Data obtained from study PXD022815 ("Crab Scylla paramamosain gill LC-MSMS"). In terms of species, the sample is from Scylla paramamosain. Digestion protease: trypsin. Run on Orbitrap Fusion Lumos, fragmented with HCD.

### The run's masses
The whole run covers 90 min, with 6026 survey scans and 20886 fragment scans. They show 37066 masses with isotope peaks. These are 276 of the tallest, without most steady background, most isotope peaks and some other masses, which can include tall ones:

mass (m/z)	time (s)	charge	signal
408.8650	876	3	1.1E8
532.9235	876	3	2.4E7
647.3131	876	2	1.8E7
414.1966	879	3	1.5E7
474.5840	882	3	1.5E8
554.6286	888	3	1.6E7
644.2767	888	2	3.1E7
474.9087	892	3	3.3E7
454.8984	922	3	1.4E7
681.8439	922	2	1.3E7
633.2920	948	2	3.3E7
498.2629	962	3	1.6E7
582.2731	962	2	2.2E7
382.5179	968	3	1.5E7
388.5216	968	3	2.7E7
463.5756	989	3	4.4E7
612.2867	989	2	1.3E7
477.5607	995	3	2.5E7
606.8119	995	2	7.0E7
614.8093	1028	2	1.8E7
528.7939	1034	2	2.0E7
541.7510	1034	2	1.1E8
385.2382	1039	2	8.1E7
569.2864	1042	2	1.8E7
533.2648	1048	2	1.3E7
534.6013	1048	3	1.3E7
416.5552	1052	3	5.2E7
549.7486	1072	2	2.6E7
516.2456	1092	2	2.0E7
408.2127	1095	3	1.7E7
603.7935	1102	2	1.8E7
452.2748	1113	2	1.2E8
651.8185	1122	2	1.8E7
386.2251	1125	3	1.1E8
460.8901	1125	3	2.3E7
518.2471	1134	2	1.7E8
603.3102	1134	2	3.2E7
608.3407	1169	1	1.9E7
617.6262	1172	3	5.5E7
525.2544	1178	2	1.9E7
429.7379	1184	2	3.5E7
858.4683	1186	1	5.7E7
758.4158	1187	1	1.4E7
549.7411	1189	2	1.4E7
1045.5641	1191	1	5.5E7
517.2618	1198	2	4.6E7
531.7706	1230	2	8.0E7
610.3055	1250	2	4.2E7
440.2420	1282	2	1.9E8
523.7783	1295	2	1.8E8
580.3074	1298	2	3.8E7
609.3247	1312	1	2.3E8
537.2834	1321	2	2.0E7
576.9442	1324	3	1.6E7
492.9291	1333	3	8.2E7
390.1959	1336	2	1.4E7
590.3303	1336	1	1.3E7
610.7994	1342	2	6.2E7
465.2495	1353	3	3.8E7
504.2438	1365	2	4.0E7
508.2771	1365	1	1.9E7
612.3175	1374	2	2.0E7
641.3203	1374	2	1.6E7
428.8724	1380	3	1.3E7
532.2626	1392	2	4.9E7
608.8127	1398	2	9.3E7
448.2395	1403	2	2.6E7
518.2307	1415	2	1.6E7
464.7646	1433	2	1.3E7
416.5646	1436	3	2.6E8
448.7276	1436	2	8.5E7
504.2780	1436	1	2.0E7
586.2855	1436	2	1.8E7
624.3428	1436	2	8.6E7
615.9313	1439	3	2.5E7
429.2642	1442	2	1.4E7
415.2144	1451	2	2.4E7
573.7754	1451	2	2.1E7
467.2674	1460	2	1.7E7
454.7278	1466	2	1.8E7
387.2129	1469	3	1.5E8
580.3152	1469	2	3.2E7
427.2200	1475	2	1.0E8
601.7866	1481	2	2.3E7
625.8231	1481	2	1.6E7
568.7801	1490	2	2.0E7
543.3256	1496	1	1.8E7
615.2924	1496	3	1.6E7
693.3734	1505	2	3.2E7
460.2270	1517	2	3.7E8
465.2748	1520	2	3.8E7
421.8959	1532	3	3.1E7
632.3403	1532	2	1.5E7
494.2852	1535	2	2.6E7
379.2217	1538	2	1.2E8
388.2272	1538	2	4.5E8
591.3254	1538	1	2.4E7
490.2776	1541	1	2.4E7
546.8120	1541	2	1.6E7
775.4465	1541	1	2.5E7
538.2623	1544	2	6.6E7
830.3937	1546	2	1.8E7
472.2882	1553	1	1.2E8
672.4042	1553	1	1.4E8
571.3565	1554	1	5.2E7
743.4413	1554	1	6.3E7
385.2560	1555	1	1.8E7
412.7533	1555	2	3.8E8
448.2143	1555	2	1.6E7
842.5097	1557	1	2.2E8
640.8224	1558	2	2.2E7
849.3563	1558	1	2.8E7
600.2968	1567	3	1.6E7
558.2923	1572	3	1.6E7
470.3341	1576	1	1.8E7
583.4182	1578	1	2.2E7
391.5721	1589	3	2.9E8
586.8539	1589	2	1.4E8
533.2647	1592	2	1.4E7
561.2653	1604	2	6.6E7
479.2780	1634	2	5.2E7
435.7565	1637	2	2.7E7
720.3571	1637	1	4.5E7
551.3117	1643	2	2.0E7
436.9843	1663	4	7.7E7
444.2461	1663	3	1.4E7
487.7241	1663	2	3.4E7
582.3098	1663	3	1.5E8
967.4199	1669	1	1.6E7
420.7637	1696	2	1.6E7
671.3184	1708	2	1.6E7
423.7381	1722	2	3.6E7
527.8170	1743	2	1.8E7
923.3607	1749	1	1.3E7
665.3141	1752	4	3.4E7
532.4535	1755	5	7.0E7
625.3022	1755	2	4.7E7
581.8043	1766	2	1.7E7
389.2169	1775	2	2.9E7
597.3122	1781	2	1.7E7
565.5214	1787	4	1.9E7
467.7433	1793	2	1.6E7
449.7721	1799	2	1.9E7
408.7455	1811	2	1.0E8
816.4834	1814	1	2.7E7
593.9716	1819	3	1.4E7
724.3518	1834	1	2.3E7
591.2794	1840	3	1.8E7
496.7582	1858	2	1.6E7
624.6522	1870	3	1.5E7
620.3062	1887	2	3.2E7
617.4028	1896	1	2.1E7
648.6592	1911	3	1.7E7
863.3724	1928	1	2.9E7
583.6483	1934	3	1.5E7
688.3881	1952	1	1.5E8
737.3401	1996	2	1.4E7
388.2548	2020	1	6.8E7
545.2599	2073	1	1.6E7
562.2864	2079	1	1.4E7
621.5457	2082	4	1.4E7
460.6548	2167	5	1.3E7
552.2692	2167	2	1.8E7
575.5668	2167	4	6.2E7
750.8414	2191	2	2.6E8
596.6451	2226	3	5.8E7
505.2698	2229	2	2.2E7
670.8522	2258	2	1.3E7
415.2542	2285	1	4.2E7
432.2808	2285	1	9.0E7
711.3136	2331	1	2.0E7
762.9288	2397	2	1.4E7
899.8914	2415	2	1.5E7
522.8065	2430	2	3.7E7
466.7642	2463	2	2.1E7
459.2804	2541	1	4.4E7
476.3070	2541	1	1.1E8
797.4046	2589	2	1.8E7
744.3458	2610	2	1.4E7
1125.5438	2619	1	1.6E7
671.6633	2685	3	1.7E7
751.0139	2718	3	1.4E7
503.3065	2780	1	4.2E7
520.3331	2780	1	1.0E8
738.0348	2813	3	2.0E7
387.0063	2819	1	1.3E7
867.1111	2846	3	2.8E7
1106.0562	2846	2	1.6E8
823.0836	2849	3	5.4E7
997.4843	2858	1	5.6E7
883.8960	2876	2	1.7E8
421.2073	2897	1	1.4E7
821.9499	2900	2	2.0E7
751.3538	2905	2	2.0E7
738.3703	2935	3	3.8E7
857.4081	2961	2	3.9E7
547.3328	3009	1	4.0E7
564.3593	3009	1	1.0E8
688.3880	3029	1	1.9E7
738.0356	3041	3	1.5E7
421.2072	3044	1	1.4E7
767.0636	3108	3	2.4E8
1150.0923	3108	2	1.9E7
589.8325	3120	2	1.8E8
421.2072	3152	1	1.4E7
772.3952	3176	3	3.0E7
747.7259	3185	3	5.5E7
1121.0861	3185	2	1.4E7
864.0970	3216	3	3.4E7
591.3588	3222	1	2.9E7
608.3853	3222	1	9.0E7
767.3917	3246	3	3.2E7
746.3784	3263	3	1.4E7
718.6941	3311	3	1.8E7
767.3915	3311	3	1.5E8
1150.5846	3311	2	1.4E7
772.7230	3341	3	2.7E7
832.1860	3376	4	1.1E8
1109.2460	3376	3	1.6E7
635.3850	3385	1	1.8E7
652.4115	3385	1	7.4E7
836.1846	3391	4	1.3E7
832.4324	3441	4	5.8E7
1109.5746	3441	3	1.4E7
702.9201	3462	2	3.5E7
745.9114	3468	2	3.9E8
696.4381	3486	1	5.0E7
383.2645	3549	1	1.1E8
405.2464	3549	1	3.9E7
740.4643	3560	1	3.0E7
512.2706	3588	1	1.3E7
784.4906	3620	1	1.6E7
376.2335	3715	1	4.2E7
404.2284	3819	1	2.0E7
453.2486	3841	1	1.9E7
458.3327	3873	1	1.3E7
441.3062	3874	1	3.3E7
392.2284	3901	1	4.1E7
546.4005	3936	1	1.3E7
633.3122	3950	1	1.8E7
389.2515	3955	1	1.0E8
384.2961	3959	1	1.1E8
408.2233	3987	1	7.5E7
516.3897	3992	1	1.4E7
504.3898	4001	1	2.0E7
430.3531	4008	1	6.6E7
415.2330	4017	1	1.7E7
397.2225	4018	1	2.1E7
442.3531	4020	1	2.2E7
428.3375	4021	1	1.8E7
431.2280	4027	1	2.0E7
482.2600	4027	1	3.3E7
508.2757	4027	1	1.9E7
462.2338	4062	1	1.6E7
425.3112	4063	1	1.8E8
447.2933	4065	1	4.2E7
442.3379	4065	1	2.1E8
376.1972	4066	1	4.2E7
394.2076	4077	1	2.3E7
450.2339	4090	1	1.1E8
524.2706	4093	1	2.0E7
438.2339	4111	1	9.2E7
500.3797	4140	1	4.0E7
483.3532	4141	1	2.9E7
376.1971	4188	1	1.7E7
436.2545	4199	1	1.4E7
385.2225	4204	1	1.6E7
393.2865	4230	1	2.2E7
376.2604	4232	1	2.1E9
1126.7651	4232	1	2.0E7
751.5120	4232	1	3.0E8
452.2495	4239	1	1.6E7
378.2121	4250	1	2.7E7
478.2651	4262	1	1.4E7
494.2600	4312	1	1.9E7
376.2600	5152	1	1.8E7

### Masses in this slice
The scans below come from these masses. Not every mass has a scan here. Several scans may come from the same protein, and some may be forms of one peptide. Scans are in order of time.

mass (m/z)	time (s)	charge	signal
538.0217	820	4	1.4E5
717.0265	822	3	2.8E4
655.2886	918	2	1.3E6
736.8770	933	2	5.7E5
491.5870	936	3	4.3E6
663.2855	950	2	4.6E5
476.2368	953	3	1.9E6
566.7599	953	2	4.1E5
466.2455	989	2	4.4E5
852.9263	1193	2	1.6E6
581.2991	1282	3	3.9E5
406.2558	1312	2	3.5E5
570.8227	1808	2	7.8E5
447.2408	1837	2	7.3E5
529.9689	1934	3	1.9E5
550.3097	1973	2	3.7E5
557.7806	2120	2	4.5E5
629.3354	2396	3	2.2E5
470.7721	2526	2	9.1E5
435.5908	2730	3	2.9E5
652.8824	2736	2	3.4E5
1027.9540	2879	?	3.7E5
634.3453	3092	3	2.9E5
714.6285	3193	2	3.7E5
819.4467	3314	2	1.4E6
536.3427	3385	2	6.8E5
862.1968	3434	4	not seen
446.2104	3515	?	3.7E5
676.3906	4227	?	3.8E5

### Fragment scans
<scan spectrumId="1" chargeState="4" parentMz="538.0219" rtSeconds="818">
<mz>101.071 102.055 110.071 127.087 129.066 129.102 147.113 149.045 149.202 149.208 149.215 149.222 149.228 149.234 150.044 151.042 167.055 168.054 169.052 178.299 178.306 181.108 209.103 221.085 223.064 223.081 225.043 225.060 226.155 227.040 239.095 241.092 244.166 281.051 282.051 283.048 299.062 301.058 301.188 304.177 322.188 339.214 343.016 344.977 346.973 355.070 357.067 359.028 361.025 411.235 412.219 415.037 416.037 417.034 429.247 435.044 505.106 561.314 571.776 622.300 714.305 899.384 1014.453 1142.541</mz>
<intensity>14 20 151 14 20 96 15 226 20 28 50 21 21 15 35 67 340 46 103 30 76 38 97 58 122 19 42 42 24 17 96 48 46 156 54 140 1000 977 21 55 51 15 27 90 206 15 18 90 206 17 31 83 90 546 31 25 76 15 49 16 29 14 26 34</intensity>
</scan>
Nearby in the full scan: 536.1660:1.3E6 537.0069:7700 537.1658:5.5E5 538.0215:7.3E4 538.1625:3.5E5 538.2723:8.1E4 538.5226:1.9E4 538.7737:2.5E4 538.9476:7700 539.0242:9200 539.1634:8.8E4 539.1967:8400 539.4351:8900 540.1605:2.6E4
Explained peaks:
y1 +K: 147.113
y2 +P: 244.166
y3 +G: 301.188
y4 +Q: 429.247
y10: 1142.541
y10^2+: 571.776
y11^2+ +T: 622.300
b2 +HA: 209.103
b3 +L: 322.188
y1-18: 129.102
y2-18: 226.155
y4-18: 411.235
y4-17: 412.219
b3-18: 304.177
b5-18: 561.314
a2: 181.108
Q immonium: 101.071
E immonium: 102.055
H immonium: 110.071
Rank 1: HALKEQGAATPTERDDQGPK
Estimated confidence: strong
Next best: none found

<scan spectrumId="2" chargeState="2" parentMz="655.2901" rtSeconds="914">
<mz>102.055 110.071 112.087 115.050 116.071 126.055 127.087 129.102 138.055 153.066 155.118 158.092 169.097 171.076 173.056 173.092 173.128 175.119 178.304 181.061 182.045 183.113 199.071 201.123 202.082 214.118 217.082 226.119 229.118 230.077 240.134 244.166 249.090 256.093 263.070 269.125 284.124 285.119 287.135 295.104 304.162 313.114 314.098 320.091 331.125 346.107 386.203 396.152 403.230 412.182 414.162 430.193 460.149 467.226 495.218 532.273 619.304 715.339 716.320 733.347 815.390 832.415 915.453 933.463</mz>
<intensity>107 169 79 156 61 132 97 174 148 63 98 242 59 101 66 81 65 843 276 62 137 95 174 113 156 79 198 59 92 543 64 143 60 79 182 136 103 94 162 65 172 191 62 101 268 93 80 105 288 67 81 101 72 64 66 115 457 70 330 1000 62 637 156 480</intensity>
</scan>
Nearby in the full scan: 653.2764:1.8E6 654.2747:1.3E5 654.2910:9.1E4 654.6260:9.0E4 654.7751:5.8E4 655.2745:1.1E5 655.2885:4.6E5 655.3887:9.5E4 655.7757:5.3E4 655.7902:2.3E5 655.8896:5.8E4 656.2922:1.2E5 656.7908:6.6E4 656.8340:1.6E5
Explained peaks:
y1 +R: 175.119
y2 +E: 304.162
y3 +V: 403.230
y4 +E: 532.273
y5 +S: 619.304
y6 +N: 733.347
y7 +V: 832.415
y8 +T: 933.463
b2 +GG: 115.050
b3 +D: 230.077
y1-17: 158.092
y2-17: 287.135
y3-17: 386.203
y6-18: 715.339
y6-17: 716.320
y7-17: 815.390
y8-18: 915.453
b4-64: 313.114
b5-64: 414.162
b5-18: 460.149
a3: 202.082
internal GD: 173.056
internal TV-28: 173.128
internal TV-18: 183.113
internal SE-18: 199.071
internal TV: 201.123
internal VN: 214.118
internal SE: 217.082
internal EV: 229.118
internal M[+15.9949]T: 249.090
internal DM[+15.9949]: 263.070
internal GDM[+15.9949]: 320.091
internal NSE: 331.125
internal VNSE: 430.193
E immonium: 102.055
R-17 immonium: 112.087
Rank 1: GGDM[+15.9949]TVNSEVER
Estimated confidence: very strong
Next best: none found

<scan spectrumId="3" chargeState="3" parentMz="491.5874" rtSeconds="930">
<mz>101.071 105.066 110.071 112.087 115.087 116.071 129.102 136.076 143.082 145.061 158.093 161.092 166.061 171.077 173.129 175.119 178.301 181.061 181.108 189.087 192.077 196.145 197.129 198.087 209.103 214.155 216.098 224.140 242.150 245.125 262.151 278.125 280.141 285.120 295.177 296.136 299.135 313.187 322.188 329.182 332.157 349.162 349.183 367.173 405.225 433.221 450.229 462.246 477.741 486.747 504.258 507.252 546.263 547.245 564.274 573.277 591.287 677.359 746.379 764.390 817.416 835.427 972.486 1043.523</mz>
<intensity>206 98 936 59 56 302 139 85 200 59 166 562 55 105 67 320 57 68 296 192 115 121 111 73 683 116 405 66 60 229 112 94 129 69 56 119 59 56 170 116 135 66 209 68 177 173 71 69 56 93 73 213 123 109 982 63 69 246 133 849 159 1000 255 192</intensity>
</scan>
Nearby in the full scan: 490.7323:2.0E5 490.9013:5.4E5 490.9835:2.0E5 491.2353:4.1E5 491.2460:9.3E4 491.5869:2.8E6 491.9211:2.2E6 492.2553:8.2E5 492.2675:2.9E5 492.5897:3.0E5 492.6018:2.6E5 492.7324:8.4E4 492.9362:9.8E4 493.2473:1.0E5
Explained peaks:
y1 +R: 175.119
y2 +S: 262.151
y3 +S: 349.183
y4 +T: 450.229
y5 +G: 507.252
y6 +G: 564.274
y7 +I: 677.359
y8 +S: 764.390
y9 +A: 835.427
y10 +H: 972.486
y10^2+: 486.747
y11 +A: 1043.523
b2 +TS: 189.087
y1-17: 158.093
y2-17: 245.125
y3-17: 332.157
y6-18: 546.263
y6-17: 547.245
y8-18: 746.379
y9-18: 817.416
y10-18^2+: 477.741
b2-18: 171.077
b3-18: 299.135
a2: 161.092
internal AH-28: 181.108
internal SQ-18: 198.087
internal AH: 209.103
internal QL-28: 214.155
internal SQ: 216.098
internal QL: 242.150
internal HAS-18: 278.125
internal AHA: 280.141
internal HAS: 296.136
internal QLA: 313.187
internal LAH: 322.188
internal SQL: 329.182
internal AHAS: 367.173
Q immonium: 101.071
H immonium: 110.071
R-17 immonium: 112.087
Rank 1: TSQLAHASIGGTSSR
Estimated confidence: very strong
Next best: none found

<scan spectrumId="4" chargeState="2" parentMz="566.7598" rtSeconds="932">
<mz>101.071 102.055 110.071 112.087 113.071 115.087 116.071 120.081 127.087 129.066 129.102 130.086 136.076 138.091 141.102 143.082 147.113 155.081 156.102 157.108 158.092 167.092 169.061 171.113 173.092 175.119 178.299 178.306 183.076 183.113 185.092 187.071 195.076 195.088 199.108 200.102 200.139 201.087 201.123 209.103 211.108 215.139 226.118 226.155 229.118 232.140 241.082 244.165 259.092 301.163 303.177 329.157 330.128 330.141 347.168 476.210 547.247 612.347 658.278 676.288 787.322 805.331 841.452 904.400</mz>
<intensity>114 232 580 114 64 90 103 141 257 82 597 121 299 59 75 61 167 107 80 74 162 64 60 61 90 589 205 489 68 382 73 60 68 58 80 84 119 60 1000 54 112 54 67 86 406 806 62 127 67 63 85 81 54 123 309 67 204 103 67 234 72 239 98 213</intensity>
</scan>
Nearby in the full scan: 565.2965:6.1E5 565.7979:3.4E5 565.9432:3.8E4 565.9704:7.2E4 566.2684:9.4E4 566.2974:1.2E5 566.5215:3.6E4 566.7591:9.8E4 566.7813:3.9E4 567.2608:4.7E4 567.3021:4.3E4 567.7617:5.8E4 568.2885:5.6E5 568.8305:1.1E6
Explained peaks:
y1 +R: 175.119
y2 +G: 232.140
y4 +DE: 476.210
y8: 904.400
b2 +EV: 229.118
y1-18: 157.108
y1-17: 158.092
b2-18: 211.108
a1: 102.055
a2: 201.123
R-17 immonium: 112.087
Rank 1: EVADLEDEGR
Estimated confidence: very weak
Next best: none found

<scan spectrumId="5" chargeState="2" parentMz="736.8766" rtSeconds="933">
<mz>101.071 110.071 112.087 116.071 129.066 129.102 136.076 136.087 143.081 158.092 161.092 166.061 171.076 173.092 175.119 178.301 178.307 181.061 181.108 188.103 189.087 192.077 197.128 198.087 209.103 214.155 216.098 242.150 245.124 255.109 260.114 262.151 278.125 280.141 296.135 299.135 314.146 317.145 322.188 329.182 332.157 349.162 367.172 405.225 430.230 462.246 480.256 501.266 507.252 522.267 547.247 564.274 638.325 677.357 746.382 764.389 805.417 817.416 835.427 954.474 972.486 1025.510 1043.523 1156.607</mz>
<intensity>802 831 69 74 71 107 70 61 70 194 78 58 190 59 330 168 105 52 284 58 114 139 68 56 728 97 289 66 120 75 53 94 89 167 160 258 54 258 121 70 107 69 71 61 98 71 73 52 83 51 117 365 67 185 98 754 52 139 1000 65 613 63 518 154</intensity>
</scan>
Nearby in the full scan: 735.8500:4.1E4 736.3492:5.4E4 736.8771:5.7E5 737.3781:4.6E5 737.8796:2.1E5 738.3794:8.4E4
Same neutral mass as scan 3, at another charge and at about the same time. Recurring here: that scan's y2, y5, y6, y7, y8, y9, y10 and y11.
Explained peaks:
y1 +R: 175.119
y2 +S: 262.151
y5 +GTS: 507.252
y6 +G: 564.274
y7 +I: 677.357
y8 +S: 764.389
y9 +A: 835.427
y10 +H: 972.486
y11 +A: 1043.523
y11^2+: 522.267
y12 +L: 1156.607
b2 +TS: 189.087
b3 +Q: 317.145
b4 +L: 430.230
b5 +A: 501.266
b6 +H: 638.325
y1-17: 158.092
y2-17: 245.124
y3-17: 332.157
y6-17: 547.247
y8-18: 746.382
y9-18: 817.416
y10-18: 954.474
y11-18: 1025.510
b2-18: 171.076
b3-18: 299.135
a2: 161.092
internal AH-28: 181.108
internal SQ-28: 188.103
internal SQ-18: 198.087
internal AH: 209.103
internal QL-28: 214.155
internal SQ: 216.098
internal QL: 242.150
internal HAS-18: 278.125
internal AHA: 280.141
internal HAS: 296.135
internal LAH: 322.188
internal SQL: 329.182
internal AHAS: 367.172
Q immonium: 101.071
H immonium: 110.071
R-17 immonium: 112.087
Rank 1: TSQLAHASIGGTSSR
Estimated confidence: very strong
Next best: none found

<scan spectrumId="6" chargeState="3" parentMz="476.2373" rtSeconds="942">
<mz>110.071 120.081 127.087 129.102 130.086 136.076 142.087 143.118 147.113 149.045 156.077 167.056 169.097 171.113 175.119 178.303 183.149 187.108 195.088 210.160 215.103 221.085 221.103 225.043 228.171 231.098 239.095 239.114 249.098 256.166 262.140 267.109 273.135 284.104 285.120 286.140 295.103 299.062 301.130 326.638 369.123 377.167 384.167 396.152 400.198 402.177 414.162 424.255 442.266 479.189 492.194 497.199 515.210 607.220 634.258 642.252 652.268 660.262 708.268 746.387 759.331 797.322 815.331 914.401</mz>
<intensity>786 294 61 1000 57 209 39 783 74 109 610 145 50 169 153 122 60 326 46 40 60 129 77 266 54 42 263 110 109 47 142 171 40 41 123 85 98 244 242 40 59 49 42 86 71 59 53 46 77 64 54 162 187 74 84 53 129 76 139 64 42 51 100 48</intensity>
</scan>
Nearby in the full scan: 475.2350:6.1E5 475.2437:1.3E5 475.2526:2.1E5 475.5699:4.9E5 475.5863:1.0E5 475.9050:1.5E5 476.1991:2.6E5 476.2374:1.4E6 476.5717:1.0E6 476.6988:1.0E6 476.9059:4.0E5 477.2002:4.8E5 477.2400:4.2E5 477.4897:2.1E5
Explained peaks:
y1 +H: 156.077
y2 +E: 285.120
y3 +E: 414.162
y4 +T: 515.210
y5 +H: 652.268
y5^2+: 326.638
y6 +Y: 815.331
y7 +V: 914.401
b2 +AV: 171.113
b3 +D: 286.140
y2-18: 267.109
y3-18: 396.152
y4-18: 497.199
y5-18: 634.258
y6-18: 797.322
a2: 143.118
internal VD-28: 187.108
internal VD: 215.103
internal HT-18: 221.103
internal VK: 228.171
internal TE: 231.098
internal HT: 239.114
internal YH-28: 273.135
internal YH: 301.130
internal YHT-18: 384.167
internal VYH: 400.198
internal YHT: 402.177
internal VDVK: 442.266
H immonium: 110.071
Y immonium: 136.076
Rank 1: AVDVKVYHTEEH
Estimated confidence: very strong
Next best: none found

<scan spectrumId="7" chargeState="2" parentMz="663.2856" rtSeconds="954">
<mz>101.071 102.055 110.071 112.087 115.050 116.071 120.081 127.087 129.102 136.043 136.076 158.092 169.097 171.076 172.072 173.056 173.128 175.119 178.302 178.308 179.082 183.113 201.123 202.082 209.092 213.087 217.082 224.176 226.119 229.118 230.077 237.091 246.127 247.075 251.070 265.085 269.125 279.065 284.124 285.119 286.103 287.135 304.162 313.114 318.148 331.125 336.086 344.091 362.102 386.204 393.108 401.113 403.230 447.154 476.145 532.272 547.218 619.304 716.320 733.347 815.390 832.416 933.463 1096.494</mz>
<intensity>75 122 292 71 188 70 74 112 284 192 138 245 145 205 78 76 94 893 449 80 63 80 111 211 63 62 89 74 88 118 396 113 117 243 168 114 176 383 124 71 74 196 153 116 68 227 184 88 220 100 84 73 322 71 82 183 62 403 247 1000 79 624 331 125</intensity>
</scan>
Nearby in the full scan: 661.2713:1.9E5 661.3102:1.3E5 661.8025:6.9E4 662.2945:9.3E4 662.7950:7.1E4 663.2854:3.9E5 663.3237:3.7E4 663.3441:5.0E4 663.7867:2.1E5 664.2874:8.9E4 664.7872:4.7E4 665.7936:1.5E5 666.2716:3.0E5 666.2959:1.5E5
Compared with scan 2, the neutral mass is about 15.99 Da heavier. Recurring here: that scan's y1, y2, y3, y4, y5, y6, y7 and y8.
Explained peaks:
y1 +R: 175.119
y2 +E: 304.162
y3 +V: 403.230
y4 +E: 532.272
y5 +S: 619.304
y6 +N: 733.347
y7 +V: 832.416
y8 +T: 933.463
y9 +M[+31.9898]: 1096.494
b2 +GG: 115.050
b3 +D: 230.077
b4 +M[+31.9898]: 393.108
y1-17: 158.092
y2-17: 287.135
y3-17: 386.204
y6-17: 716.320
y7-17: 815.390
b5-18: 476.145
a3: 202.082
internal GD: 173.056
internal TV-28: 173.128
internal TV-18: 183.113
internal TV: 201.123
internal SE: 217.082
internal EV: 229.118
internal M[+31.9898]T-28: 237.091
internal M[+31.9898]T-18: 247.075
internal DM[+31.9898]-28: 251.070
internal M[+31.9898]T: 265.085
internal DM[+31.9898]: 279.065
internal NSE-18: 313.114
internal NSE: 331.125
internal GDM[+31.9898]: 336.086
E immonium: 102.055
R-17 immonium: 112.087
Rank 1: GGDM[+31.9898]TVNSEVER
Estimated confidence: strong
Next best: none found

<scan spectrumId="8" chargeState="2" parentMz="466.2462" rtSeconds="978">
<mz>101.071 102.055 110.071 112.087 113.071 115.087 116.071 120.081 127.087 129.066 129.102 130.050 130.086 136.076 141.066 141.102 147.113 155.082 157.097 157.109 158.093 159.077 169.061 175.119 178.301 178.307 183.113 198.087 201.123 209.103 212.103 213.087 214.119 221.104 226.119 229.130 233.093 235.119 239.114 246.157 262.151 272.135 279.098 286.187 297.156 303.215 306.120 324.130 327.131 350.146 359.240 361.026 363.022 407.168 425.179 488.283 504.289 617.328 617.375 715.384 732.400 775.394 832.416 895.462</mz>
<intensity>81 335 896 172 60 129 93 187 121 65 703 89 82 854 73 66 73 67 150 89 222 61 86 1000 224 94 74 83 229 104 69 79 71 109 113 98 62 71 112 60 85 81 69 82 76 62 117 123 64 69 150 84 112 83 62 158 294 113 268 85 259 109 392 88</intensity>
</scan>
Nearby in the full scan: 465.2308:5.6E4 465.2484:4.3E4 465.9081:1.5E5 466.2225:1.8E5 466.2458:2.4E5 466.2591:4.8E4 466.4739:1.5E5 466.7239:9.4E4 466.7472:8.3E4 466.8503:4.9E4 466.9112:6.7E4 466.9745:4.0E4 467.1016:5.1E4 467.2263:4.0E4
Explained peaks:
y1 +R: 175.119
y2 +A: 246.157
y3 +L: 359.240
y4 +E: 488.283
y5 +E: 617.328
y7 +GT: 775.394
y8 +G: 832.416
b2 +VG: 157.097
b3 +G: 214.119
y1-18: 157.109
y1-17: 158.093
y2-17: 229.130
b4-18: 297.156
a2: 129.102
E immonium: 102.055
R-17 immonium: 112.087
Rank 1: VGGTEELAR
Estimated confidence: very strong
Next best: none found
Looks chimeric with: GEHTEAEGGVYDISNKR, charge 4, m/z 466.22; its peaks: y2 303.215, b3 324.130, b4 425.179, y4 504.289, y5 617.375, y6 732.400, y7 895.462

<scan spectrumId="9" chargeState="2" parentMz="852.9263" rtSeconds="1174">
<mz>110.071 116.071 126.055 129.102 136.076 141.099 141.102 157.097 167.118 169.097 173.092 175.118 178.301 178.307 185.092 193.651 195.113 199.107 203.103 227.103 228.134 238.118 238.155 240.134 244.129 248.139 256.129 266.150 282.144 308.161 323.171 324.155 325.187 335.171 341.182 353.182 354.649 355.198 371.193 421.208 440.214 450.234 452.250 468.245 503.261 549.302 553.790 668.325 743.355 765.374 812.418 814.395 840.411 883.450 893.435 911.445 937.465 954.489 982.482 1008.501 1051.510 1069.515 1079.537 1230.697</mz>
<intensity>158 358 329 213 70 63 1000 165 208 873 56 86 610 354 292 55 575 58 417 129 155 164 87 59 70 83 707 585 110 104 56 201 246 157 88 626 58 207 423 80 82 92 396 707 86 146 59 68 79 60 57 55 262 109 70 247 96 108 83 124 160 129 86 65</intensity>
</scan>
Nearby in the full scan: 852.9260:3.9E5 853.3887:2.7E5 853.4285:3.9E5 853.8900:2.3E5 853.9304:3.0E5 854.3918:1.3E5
Explained peaks:
y1 +P: 116.071
y2 +S: 203.103
y4 +PA: 371.193
y5 +P: 468.245
b2 +AP: 169.097
b3 +P: 266.150
b9: 937.465
b10 +A: 1008.501
b11 +A: 1079.537
y2-18: 185.092
y3-18: 256.129
y4-18: 353.182
y5-18: 450.234
b3-18: 248.139
a2: 141.102
a3: 238.155
internal PP-28: 167.118
internal TA: 173.092
internal PP: 195.113
internal PE-28: 199.107
internal PE: 227.103
internal TAA: 244.129
internal SPP: 282.144
internal PPE: 324.155
internal PEK: 355.198
internal PPPE: 421.208
internal PPEK: 452.250
internal PPPEK: 549.302
internal PPEKSE: 668.325
Rank 1: APPPEKSETAAASPPASP
Estimated confidence: very strong
Next best: none found

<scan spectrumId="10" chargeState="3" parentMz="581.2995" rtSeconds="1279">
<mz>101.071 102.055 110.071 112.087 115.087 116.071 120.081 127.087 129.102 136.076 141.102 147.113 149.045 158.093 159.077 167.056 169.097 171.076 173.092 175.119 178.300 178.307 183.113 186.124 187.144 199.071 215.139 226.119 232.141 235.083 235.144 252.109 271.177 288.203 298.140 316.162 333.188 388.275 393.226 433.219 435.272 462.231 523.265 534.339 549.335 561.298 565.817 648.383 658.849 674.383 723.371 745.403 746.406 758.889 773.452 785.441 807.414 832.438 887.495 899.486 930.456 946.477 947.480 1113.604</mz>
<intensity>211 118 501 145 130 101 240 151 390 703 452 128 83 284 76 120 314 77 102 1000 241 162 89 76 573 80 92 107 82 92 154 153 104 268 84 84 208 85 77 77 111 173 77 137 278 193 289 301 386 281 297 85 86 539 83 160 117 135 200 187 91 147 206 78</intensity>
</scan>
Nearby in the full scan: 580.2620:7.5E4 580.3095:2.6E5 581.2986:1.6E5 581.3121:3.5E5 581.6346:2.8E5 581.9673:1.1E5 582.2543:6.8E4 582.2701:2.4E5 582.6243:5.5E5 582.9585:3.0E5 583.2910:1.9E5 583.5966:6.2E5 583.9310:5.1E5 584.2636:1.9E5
Explained peaks:
y1 +R: 175.119
y3 +SA: 333.188
y4 +E: 462.231
y5 +V: 561.298
y6 +L: 674.383
y7 +V: 773.452
y8 +N: 887.495
y10^2+ +SR: 565.817
y12^2+ +GE: 658.849
y13^2+ +E: 723.371
y14^2+ +A: 758.889
y15^2+ +P: 807.414
b3 +GAP: 226.119
y1-17: 158.093
y3-17: 316.162
y10-17: 1113.604
a2: 101.071
internal PAE: 298.140
E immonium: 102.055
R-17 immonium: 112.087
Rank 1: GAPAEGESRNVLVESAR
Estimated confidence: very strong
Next best: none found

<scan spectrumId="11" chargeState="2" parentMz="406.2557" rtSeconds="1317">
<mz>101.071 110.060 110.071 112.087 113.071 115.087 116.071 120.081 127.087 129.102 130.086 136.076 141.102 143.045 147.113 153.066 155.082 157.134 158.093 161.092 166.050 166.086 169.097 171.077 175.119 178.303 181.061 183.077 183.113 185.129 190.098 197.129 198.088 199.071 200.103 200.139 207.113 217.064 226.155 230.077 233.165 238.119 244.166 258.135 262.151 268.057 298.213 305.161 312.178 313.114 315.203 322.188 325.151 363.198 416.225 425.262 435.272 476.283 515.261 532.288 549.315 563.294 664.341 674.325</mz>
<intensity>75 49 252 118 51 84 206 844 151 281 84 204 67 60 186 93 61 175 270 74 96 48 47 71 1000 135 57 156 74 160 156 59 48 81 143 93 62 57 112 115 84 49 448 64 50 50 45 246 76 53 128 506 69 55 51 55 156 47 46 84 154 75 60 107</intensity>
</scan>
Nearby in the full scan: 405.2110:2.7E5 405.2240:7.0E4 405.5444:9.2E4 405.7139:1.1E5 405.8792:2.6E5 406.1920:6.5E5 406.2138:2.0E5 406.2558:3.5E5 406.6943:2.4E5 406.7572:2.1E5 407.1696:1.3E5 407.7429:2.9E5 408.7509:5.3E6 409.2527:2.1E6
Explained peaks:
y1 +K: 147.113
y2 +P: 244.166
y3 +A: 315.203
b2 +AQ: 200.103
y1-18: 129.102
y1-17: 130.086
y2-18: 226.155
b2-17: 183.077
Q immonium: 101.071
Rank 1: AQLAIAPK
Estimated confidence: strong
Next best: none found

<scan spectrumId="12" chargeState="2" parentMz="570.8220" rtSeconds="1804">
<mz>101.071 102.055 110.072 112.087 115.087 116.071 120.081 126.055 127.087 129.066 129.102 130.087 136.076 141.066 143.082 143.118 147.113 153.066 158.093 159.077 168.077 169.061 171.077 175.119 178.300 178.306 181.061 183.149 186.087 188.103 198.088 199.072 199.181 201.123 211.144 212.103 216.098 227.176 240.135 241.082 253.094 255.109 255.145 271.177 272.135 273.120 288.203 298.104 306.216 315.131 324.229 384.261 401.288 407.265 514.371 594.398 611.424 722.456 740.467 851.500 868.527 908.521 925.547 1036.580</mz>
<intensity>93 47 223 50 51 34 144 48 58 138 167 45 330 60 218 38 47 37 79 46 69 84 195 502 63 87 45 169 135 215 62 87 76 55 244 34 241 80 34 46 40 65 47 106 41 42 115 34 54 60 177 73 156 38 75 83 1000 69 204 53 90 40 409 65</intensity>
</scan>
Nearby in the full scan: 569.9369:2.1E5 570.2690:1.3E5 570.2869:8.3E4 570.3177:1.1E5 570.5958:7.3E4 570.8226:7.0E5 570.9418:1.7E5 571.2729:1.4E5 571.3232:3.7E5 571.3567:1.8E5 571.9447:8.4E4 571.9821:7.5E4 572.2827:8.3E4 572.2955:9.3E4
Explained peaks:
y1 +R: 175.119
y2 +L: 288.203
y3 +I: 401.288
y4 +I: 514.371
y5 +P: 611.424
y5^2+: 306.216
y6 +E: 740.467
y7 +Q: 868.527
y8 +G: 925.547
b2 +NT: 216.098
b3 +G: 273.120
y1-17: 158.093
y2-17: 271.177
y3-17: 384.261
y5-17: 594.398
y6-18: 722.456
y7-17: 851.500
y8-17: 908.521
b2-18: 198.088
b2-17: 199.072
b3-18: 255.109
a2: 188.103
internal TG-18: 141.066
internal TG: 159.077
internal PI-28: 183.149
internal GQ: 186.087
internal II-28: 199.181
internal PI: 211.144
internal II: 227.176
internal GQE: 315.131
internal PII: 324.229
Q immonium: 101.071
E immonium: 102.055
R-17 immonium: 112.087
Rank 1: NTGQEPIILR
Estimated confidence: very strong
Next best: none found

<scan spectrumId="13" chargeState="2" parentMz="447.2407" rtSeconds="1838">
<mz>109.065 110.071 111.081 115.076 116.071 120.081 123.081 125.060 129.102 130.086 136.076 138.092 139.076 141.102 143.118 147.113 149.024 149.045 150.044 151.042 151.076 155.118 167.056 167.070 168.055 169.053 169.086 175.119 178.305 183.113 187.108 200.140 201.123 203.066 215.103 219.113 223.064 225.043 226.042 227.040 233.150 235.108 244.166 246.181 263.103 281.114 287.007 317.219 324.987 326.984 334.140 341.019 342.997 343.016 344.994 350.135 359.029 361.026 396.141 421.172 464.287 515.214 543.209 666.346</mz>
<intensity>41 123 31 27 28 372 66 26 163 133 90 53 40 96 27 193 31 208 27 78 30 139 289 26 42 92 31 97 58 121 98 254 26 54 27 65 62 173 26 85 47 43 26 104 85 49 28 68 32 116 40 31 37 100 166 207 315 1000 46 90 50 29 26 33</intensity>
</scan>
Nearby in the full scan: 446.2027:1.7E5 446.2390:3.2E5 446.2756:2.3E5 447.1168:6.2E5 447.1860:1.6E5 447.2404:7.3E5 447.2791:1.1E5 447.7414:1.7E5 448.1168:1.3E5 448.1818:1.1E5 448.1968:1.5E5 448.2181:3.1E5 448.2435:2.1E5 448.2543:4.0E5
Explained peaks:
y1 +K: 147.113
y2 +V: 246.181
y3 +A: 317.219
y4 +F: 464.287
y6 +SD: 666.346
y1-18: 129.102
y1-17: 130.086
a2: 200.140
F immonium: 120.081
Rank 1: NLSDFAVK
Estimated confidence: very strong
Next best: none found

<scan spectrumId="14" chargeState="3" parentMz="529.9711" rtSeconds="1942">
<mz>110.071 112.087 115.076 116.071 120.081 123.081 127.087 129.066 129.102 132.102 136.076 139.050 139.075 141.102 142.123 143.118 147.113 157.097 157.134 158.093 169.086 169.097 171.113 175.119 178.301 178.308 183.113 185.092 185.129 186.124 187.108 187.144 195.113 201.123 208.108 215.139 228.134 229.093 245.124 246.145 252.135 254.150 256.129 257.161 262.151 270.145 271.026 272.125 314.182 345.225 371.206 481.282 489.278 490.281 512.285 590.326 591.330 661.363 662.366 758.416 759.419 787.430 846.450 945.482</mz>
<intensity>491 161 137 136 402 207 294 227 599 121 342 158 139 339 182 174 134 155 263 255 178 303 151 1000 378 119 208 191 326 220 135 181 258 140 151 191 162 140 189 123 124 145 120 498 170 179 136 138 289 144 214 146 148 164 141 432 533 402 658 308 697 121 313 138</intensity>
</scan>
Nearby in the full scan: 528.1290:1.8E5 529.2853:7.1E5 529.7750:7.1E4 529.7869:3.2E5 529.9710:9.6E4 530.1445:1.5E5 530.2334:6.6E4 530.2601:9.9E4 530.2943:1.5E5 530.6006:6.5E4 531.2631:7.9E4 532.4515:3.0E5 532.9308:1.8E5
Explained peaks:
y1 +R: 175.119
y4 +PYR: 591.330
y8^2+: 481.282
b1 +[+43.0058]-I: 157.097
b2 +A: 228.134
y1-17: 158.093
b5-17^2+: 256.129
b10-18^2+: 490.281
a1: 129.102
a3: 257.161
internal DVG: 272.125
R-17 immonium: 112.087
Y immonium: 136.076
Rank 1: [+43.0058]-IAGKDVGVITPYRR
Estimated confidence: very weak
Next best: IAGK[+43.0058]DVGVITPYRR (very weak)
Too few site-determining ions to place the modification firmly.

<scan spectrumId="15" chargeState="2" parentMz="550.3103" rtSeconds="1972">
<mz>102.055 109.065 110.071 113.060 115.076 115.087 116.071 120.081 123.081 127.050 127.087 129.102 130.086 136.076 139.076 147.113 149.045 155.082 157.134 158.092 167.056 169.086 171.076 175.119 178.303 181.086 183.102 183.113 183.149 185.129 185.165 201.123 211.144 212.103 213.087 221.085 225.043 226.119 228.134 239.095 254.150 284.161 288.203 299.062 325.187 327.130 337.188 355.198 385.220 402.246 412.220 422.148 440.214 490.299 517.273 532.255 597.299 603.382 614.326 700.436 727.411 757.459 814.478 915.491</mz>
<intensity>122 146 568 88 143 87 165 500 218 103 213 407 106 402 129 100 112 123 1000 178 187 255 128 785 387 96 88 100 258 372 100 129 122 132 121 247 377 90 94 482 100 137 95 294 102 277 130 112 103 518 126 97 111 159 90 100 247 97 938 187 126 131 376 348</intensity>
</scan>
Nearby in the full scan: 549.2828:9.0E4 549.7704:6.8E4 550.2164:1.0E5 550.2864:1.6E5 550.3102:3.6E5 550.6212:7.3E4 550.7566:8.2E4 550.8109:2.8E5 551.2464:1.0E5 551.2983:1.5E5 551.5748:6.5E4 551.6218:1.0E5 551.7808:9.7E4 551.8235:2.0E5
Explained peaks:
y1 +R: 175.119
y2 +L: 288.203
y3 +N: 402.246
y4 +D: 517.273
y5 +P: 614.326
y6 +I: 727.411
y8 +ST: 915.491
b2 +AI: 185.129
y1-17: 158.092
y3-17: 385.220
y5-17: 597.299
b3-18: 254.150
b4-18: 355.198
a2: 157.134
internal PDN: 327.130
internal IPDN: 440.214
Rank 1: AISTIPDNLR
Estimated confidence: very strong
Next best: none found

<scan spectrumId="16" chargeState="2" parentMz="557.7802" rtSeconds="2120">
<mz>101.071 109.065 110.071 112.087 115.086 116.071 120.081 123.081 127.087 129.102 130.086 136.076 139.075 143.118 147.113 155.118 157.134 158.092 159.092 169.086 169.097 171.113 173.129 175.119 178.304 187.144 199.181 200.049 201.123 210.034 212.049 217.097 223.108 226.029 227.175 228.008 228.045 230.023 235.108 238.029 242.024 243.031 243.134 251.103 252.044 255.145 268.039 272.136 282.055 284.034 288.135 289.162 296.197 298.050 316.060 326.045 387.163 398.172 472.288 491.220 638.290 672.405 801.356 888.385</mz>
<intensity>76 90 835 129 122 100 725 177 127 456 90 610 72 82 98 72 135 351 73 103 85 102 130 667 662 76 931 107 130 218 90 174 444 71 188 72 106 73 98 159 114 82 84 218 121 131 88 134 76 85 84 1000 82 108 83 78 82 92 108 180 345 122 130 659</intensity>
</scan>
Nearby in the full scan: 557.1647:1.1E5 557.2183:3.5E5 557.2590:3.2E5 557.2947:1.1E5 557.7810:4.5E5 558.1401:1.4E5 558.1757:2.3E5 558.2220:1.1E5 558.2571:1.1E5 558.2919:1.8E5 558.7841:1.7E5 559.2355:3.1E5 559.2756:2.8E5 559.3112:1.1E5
Explained peaks:
y1 +R: 175.119
y3 +GG: 289.162
y5 +SD: 491.220
y6 +F: 638.290
y7 +Y: 801.356
y8 +S: 888.385
b2 +LI: 227.175
y1-17: 158.092
y3-17: 272.136
y4-17: 387.163
b3-18: 296.197
a2: 199.181
internal IS-28: 173.129
internal IS: 201.123
internal FS-18: 217.097
internal SY-28: 223.108
internal FS: 235.108
internal SY: 251.103
internal SYF: 398.172
R-17 immonium: 112.087
F immonium: 120.081
Y immonium: 136.076
Rank 1: LISYFSDGGR
Estimated confidence: very strong
Next best: none found

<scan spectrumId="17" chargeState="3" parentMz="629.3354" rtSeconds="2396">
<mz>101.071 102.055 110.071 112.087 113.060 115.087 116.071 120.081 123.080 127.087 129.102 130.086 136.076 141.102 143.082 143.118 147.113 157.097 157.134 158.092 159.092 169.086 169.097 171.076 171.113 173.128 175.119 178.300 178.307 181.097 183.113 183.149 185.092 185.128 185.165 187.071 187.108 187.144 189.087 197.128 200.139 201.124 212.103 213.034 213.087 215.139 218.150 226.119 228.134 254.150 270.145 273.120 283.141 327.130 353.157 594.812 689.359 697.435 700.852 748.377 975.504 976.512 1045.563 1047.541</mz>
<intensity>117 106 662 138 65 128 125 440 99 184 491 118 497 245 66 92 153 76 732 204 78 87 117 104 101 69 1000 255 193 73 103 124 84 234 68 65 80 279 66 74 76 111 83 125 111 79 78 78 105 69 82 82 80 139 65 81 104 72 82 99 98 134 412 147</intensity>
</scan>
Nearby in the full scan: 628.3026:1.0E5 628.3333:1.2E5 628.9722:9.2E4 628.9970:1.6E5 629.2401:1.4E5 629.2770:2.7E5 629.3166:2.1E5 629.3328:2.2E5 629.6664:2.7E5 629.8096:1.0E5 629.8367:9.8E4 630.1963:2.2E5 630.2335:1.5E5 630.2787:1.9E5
Explained peaks:
y1 +R: 175.119
y6: 689.359
b2 +AI: 185.128
y1-17: 158.092
y2-17: 273.120
y13-17^2+: 748.377
b3-18: 254.150
a2: 157.134
internal PDN: 327.130
R-17 immonium: 112.087
Rank 1: AISTIPDNLRDVSNVDR selected as M+1
Estimated confidence: very weak
Next best: none found

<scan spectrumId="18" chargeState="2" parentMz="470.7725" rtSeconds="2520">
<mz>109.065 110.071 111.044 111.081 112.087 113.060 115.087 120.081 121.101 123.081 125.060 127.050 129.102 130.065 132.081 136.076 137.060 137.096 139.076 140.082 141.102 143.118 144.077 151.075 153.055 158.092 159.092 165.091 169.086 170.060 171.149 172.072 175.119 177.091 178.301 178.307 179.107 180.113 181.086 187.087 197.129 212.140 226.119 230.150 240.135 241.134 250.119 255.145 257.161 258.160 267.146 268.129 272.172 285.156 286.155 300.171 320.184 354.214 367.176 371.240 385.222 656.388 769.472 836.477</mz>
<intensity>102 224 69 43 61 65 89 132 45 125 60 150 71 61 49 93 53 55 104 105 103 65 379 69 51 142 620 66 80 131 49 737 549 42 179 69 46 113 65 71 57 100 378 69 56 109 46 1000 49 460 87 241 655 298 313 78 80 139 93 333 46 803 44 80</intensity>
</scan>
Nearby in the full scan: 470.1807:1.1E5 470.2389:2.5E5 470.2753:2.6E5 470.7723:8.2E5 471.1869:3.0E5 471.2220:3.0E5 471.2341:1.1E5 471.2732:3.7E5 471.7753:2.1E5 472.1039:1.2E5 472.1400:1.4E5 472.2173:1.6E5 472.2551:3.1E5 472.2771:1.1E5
Explained peaks:
y1 +R: 175.119
y2 +P: 272.172
y3 +V: 371.240
y5 +WV: 656.388
y6 +L: 769.472
b2 +NG: 172.072
b3 +L: 285.156
y1-17: 158.092
y2-17: 255.145
y3-17: 354.214
y5-17^2+: 320.184
b3-18: 267.146
b3-17: 268.129
a2: 144.077
a3: 257.161
internal VP: 197.129
internal WV-28: 258.160
internal WV: 286.155
internal LW: 300.171
internal WVV: 385.222
R-17 immonium: 112.087
W immonium: 159.092
Rank 1: NGLWVVPR
Estimated confidence: strong
Next best: none found

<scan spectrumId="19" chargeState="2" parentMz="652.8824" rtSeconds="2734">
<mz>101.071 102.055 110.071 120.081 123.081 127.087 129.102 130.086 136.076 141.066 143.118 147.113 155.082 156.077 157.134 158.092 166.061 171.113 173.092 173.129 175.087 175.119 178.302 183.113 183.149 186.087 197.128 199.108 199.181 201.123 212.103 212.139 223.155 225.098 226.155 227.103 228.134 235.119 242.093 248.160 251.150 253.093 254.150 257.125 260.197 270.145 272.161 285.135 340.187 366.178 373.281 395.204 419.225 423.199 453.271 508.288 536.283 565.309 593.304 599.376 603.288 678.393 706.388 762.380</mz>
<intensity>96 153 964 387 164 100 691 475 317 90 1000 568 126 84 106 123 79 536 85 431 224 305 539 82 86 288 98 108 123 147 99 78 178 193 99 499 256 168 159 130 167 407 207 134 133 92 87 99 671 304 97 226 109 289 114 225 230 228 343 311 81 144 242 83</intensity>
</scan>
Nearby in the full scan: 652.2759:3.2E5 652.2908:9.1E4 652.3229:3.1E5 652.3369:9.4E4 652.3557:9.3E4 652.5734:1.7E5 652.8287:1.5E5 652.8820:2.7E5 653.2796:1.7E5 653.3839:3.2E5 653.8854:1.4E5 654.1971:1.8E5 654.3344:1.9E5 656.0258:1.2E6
Explained peaks:
y1 +K: 147.113
y2 +I: 260.197
y3 +L: 373.281
y5 +PE: 599.376
b2 +AV: 171.113
b3 +G: 228.134
b6 +IDH: 593.304
b7 +I: 706.388
y1-18: 129.102
y1-17: 130.086
a2: 143.118
a6: 565.309
a7: 678.393
internal IPE: 340.187
internal IDH: 366.178
internal GIDH: 423.199
internal IPEL: 453.271
E immonium: 102.055
H immonium: 110.071
Rank 1: AVGIDHIPELIK
Estimated confidence: very strong
Next best: none found

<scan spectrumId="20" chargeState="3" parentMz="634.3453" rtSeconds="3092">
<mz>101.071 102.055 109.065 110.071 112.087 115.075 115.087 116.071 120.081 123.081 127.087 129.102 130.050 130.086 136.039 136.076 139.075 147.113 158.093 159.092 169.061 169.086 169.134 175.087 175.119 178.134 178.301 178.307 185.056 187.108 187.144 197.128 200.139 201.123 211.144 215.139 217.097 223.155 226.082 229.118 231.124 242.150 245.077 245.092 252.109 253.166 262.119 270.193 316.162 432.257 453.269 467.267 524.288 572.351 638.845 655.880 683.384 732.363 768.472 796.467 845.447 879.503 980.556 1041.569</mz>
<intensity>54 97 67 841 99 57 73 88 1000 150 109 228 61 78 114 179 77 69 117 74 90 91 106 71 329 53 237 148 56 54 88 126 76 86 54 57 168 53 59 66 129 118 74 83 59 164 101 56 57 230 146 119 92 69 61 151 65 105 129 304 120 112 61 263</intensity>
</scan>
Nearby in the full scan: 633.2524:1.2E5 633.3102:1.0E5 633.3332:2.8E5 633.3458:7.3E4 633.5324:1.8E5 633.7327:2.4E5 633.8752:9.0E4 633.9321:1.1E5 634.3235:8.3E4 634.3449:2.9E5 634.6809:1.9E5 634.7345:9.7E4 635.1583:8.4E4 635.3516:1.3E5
Explained peaks:
y1 +R: 175.119
y4 +VSA: 432.257
y7 +GQD: 732.363
y8 +L: 845.447
y10 +PV: 1041.569
y12^2+ +LR: 655.880
b2 +FN: 262.119
y1-17: 158.093
y3-17: 316.162
b2-17: 245.092
Q immonium: 101.071
R-17 immonium: 112.087
F immonium: 120.081
Rank 1: FNTLDLRPVLGQDVSAR
Estimated confidence: strong
Next best: none found

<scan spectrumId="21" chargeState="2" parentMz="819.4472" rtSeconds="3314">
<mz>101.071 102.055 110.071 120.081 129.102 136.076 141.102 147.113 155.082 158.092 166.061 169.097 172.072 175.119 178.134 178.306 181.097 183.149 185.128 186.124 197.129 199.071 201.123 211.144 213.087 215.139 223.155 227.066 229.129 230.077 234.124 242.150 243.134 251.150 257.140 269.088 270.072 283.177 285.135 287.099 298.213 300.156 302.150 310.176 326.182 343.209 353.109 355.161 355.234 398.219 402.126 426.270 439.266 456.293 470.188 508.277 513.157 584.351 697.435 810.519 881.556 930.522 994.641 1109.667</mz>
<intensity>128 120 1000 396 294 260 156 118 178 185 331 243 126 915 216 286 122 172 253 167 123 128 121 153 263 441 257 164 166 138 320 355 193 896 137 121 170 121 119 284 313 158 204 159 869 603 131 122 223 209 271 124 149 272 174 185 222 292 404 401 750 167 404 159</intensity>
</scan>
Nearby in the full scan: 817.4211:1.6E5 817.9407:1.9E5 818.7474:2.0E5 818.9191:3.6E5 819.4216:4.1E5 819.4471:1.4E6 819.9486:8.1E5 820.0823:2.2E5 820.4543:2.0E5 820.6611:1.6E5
Explained peaks:
y1 +R: 175.119
y3 +PA: 343.209
y4 +L: 456.293
y5 +Q: 584.351
y6 +I: 697.435
y7 +L: 810.519
y8 +A: 881.556
y9 +I: 994.641
y10 +D: 1109.667
b2 +IE: 243.134
y1-17: 158.092
y2-17: 229.129
y3-17: 326.182
y4-17: 439.266
a2: 215.139
internal DGN: 287.099
internal IAL: 298.213
internal DIA: 300.156
internal LIQ: 355.234
internal DGND: 402.126
internal ALIQ: 426.270
Q immonium: 101.071
E immonium: 102.055
Rank 1: IEDGNDIALIQLPAR
Estimated confidence: very strong
Next best: none found

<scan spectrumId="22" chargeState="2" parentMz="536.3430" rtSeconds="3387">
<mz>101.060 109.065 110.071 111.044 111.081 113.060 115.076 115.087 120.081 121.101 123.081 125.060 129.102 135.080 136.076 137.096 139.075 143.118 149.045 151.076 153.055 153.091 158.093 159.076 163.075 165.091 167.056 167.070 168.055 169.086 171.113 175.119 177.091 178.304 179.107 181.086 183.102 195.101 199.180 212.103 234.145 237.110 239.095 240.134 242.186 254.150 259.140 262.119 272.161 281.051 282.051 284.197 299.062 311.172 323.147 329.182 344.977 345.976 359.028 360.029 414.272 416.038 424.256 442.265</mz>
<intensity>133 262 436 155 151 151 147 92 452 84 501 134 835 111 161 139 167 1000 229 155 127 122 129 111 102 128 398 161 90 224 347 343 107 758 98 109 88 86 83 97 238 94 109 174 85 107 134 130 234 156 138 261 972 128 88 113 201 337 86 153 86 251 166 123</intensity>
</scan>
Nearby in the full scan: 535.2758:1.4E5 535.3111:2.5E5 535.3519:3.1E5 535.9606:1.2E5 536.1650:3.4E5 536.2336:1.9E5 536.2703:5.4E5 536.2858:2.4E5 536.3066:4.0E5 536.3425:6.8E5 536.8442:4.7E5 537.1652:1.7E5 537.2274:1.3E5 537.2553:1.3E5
Explained peaks:
y2 +KS: 234.145
b2 +AV: 171.113
b4 +SA: 329.182
b5 +L: 442.265
b3-18: 240.134
b4-18: 311.172
b5-18: 424.256
a2: 143.118
a5: 414.272
Rank 1: AVSALLGLIKS
Estimated confidence: weak
Next best: none found

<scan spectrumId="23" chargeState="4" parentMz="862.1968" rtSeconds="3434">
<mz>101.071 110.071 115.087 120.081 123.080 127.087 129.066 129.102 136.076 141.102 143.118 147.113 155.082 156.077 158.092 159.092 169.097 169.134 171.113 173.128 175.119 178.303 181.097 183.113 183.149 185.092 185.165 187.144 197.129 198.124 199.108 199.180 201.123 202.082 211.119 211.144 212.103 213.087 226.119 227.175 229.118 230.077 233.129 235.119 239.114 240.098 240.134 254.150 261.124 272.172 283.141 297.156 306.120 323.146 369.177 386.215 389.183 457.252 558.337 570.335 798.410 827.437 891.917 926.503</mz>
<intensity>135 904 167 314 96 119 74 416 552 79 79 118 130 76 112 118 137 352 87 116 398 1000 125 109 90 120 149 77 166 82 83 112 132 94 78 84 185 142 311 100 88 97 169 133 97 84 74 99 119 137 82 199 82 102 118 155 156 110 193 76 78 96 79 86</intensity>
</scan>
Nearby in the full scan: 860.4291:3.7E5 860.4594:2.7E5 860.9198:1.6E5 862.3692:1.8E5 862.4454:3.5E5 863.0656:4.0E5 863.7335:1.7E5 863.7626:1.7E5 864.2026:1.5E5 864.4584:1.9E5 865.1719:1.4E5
Explained peaks:
y1 +R: 175.119
y4 +PGG: 386.215
y5 +A: 457.252
y6 +L: 570.335
y8 +EQ: 827.437
y9 +V: 926.503
b3 +QGH: 323.146
b3-17: 306.120
b18-17^2+: 891.917
a1: 101.071
a2: 158.092
internal PGG: 212.103
internal APG: 226.119
internal AAP: 240.134
internal APGG: 283.141
internal PQA: 297.156
H immonium: 110.071
Y immonium: 136.076
Rank 1: QGHPDEAPYNAIHVGAAAPTLPQALVEQLAPGGR
Estimated confidence: weak
Next best: none found

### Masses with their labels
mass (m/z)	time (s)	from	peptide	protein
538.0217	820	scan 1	HALKEQGAATPTERDDQGPK	Uncharacterized protein (A0AAW0U495)
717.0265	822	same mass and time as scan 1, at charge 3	HALKEQGAATPTERDDQGPK	Uncharacterized protein (A0AAW0U495)
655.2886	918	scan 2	GGDM[+15.9949]TVNSEVER	Uncharacterized protein (A0AAW0UU91)
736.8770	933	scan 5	TSQLAHASIGGTSSR	EGF-like domain-containing protein (A0AAW0SV96)
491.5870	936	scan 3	TSQLAHASIGGTSSR	EGF-like domain-containing protein (A0AAW0SV96)
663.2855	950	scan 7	GGDM[+31.9898]TVNSEVER	Uncharacterized protein (A0AAW0UU91)
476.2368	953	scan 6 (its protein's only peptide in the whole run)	AVDVKVYHTEEH	Hemocyanin subunit 2 (A0A0U1ZZD3) (rests on one peptide)
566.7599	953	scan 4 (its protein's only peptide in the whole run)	EVADLEDEGR (only a guess)	Uncharacterized protein (A0AAW0TB17), if the peptide is right (rests on one peptide)
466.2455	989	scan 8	VGGTEELAR	Glycogen debranching enzyme C-terminal domain-containing protein (A0AAW0USN2)
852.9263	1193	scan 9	APPPEKSETAAASPPASP	Uncharacterized protein (A0AAW0U495)
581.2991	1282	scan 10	GAPAEGESRNVLVESAR	Uncharacterized protein (A0AAW0UU91)
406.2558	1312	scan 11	AQLAIAPK	Glycogen debranching enzyme C-terminal domain-containing protein (A0AAW0USN2)
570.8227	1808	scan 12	NTGQEPIILR	RNA helicase (A0AAW0TAG5)
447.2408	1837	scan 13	NLSDFAVK	Uncharacterized protein (A0AAW0UU91)
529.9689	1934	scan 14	[+43.0058]-IAGKDVGVITPYRR (only a guess)	RNA helicase (A0AAW0TAG5), if the peptide is right
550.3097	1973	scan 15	AISTIPDNLR	RNA helicase (A0AAW0TAG5)
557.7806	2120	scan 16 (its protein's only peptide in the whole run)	LISYFSDGGR	Triosephosphate isomerase (A0AAW0UUF7) (rests on one peptide)
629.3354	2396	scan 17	AISTIPDNLRDVSNVDR selected as M+1 (only a guess)	RNA helicase (A0AAW0TAG5), if the peptide is right
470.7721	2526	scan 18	NGLWVVPR	EGF-like domain-containing protein (A0AAW0SV96)
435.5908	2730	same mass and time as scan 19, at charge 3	AVGIDHIPELIK	Protein-L-isoaspartate(D-aspartate) O-methyltransferase (A0AAW0SNN8)
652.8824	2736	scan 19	AVGIDHIPELIK	Protein-L-isoaspartate(D-aspartate) O-methyltransferase (A0AAW0SNN8)
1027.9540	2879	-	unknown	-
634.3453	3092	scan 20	FNTLDLRPVLGQDVSAR	RNA helicase (A0AAW0TAG5)
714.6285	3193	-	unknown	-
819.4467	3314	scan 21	IEDGNDIALIQLPAR	Peptidase S1 domain-containing protein (A0AAW0TZH5)
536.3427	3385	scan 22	AVSALLGLIKS (uncertain)	Uncharacterized protein (A0AAW0UU91), if the peptide is right
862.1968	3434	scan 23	QGHPDEAPYNAIHVGAAAPTLPQALVEQLAPGGR (uncertain)	Protein-L-isoaspartate(D-aspartate) O-methyltransferase (A0AAW0SNN8), if the peptide is right
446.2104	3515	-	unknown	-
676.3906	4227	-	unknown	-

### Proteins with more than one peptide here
- Scans 1 and 9: 2 peptides of Uncharacterized protein (O3P69_005940, A0AAW0U495). These scans cover residues 47-66 and 202-219 of its 219 residues.
- Scans 2, 7, 10 and 13: 3 peptides of Uncharacterized protein (O3P69_000074, A0AAW0UU91). These scans cover residues 78-94 and 125-144 of its 253 residues. Scan 22 may belong here too.
- Scans 3, 5 and 18: 2 peptides of EGF-like domain-containing protein (O3P69_018879, A0AAW0SV96). These scans cover residues 263-277 and 301-308 of its 346 residues.
- Scans 8 and 11: 2 peptides of Glycogen debranching enzyme C-terminal domain-containing protein (O3P69_001358, A0AAW0USN2). These scans cover residues 216-232 of its 662 residues.
- Scans 12, 15 and 20: 3 peptides of RNA helicase (O3P69_009134, A0AAW0TAG5). These scans cover residues 98-107, 516-525 and 870-886 of its 898 residues. Scans 14 and 17 may belong here too.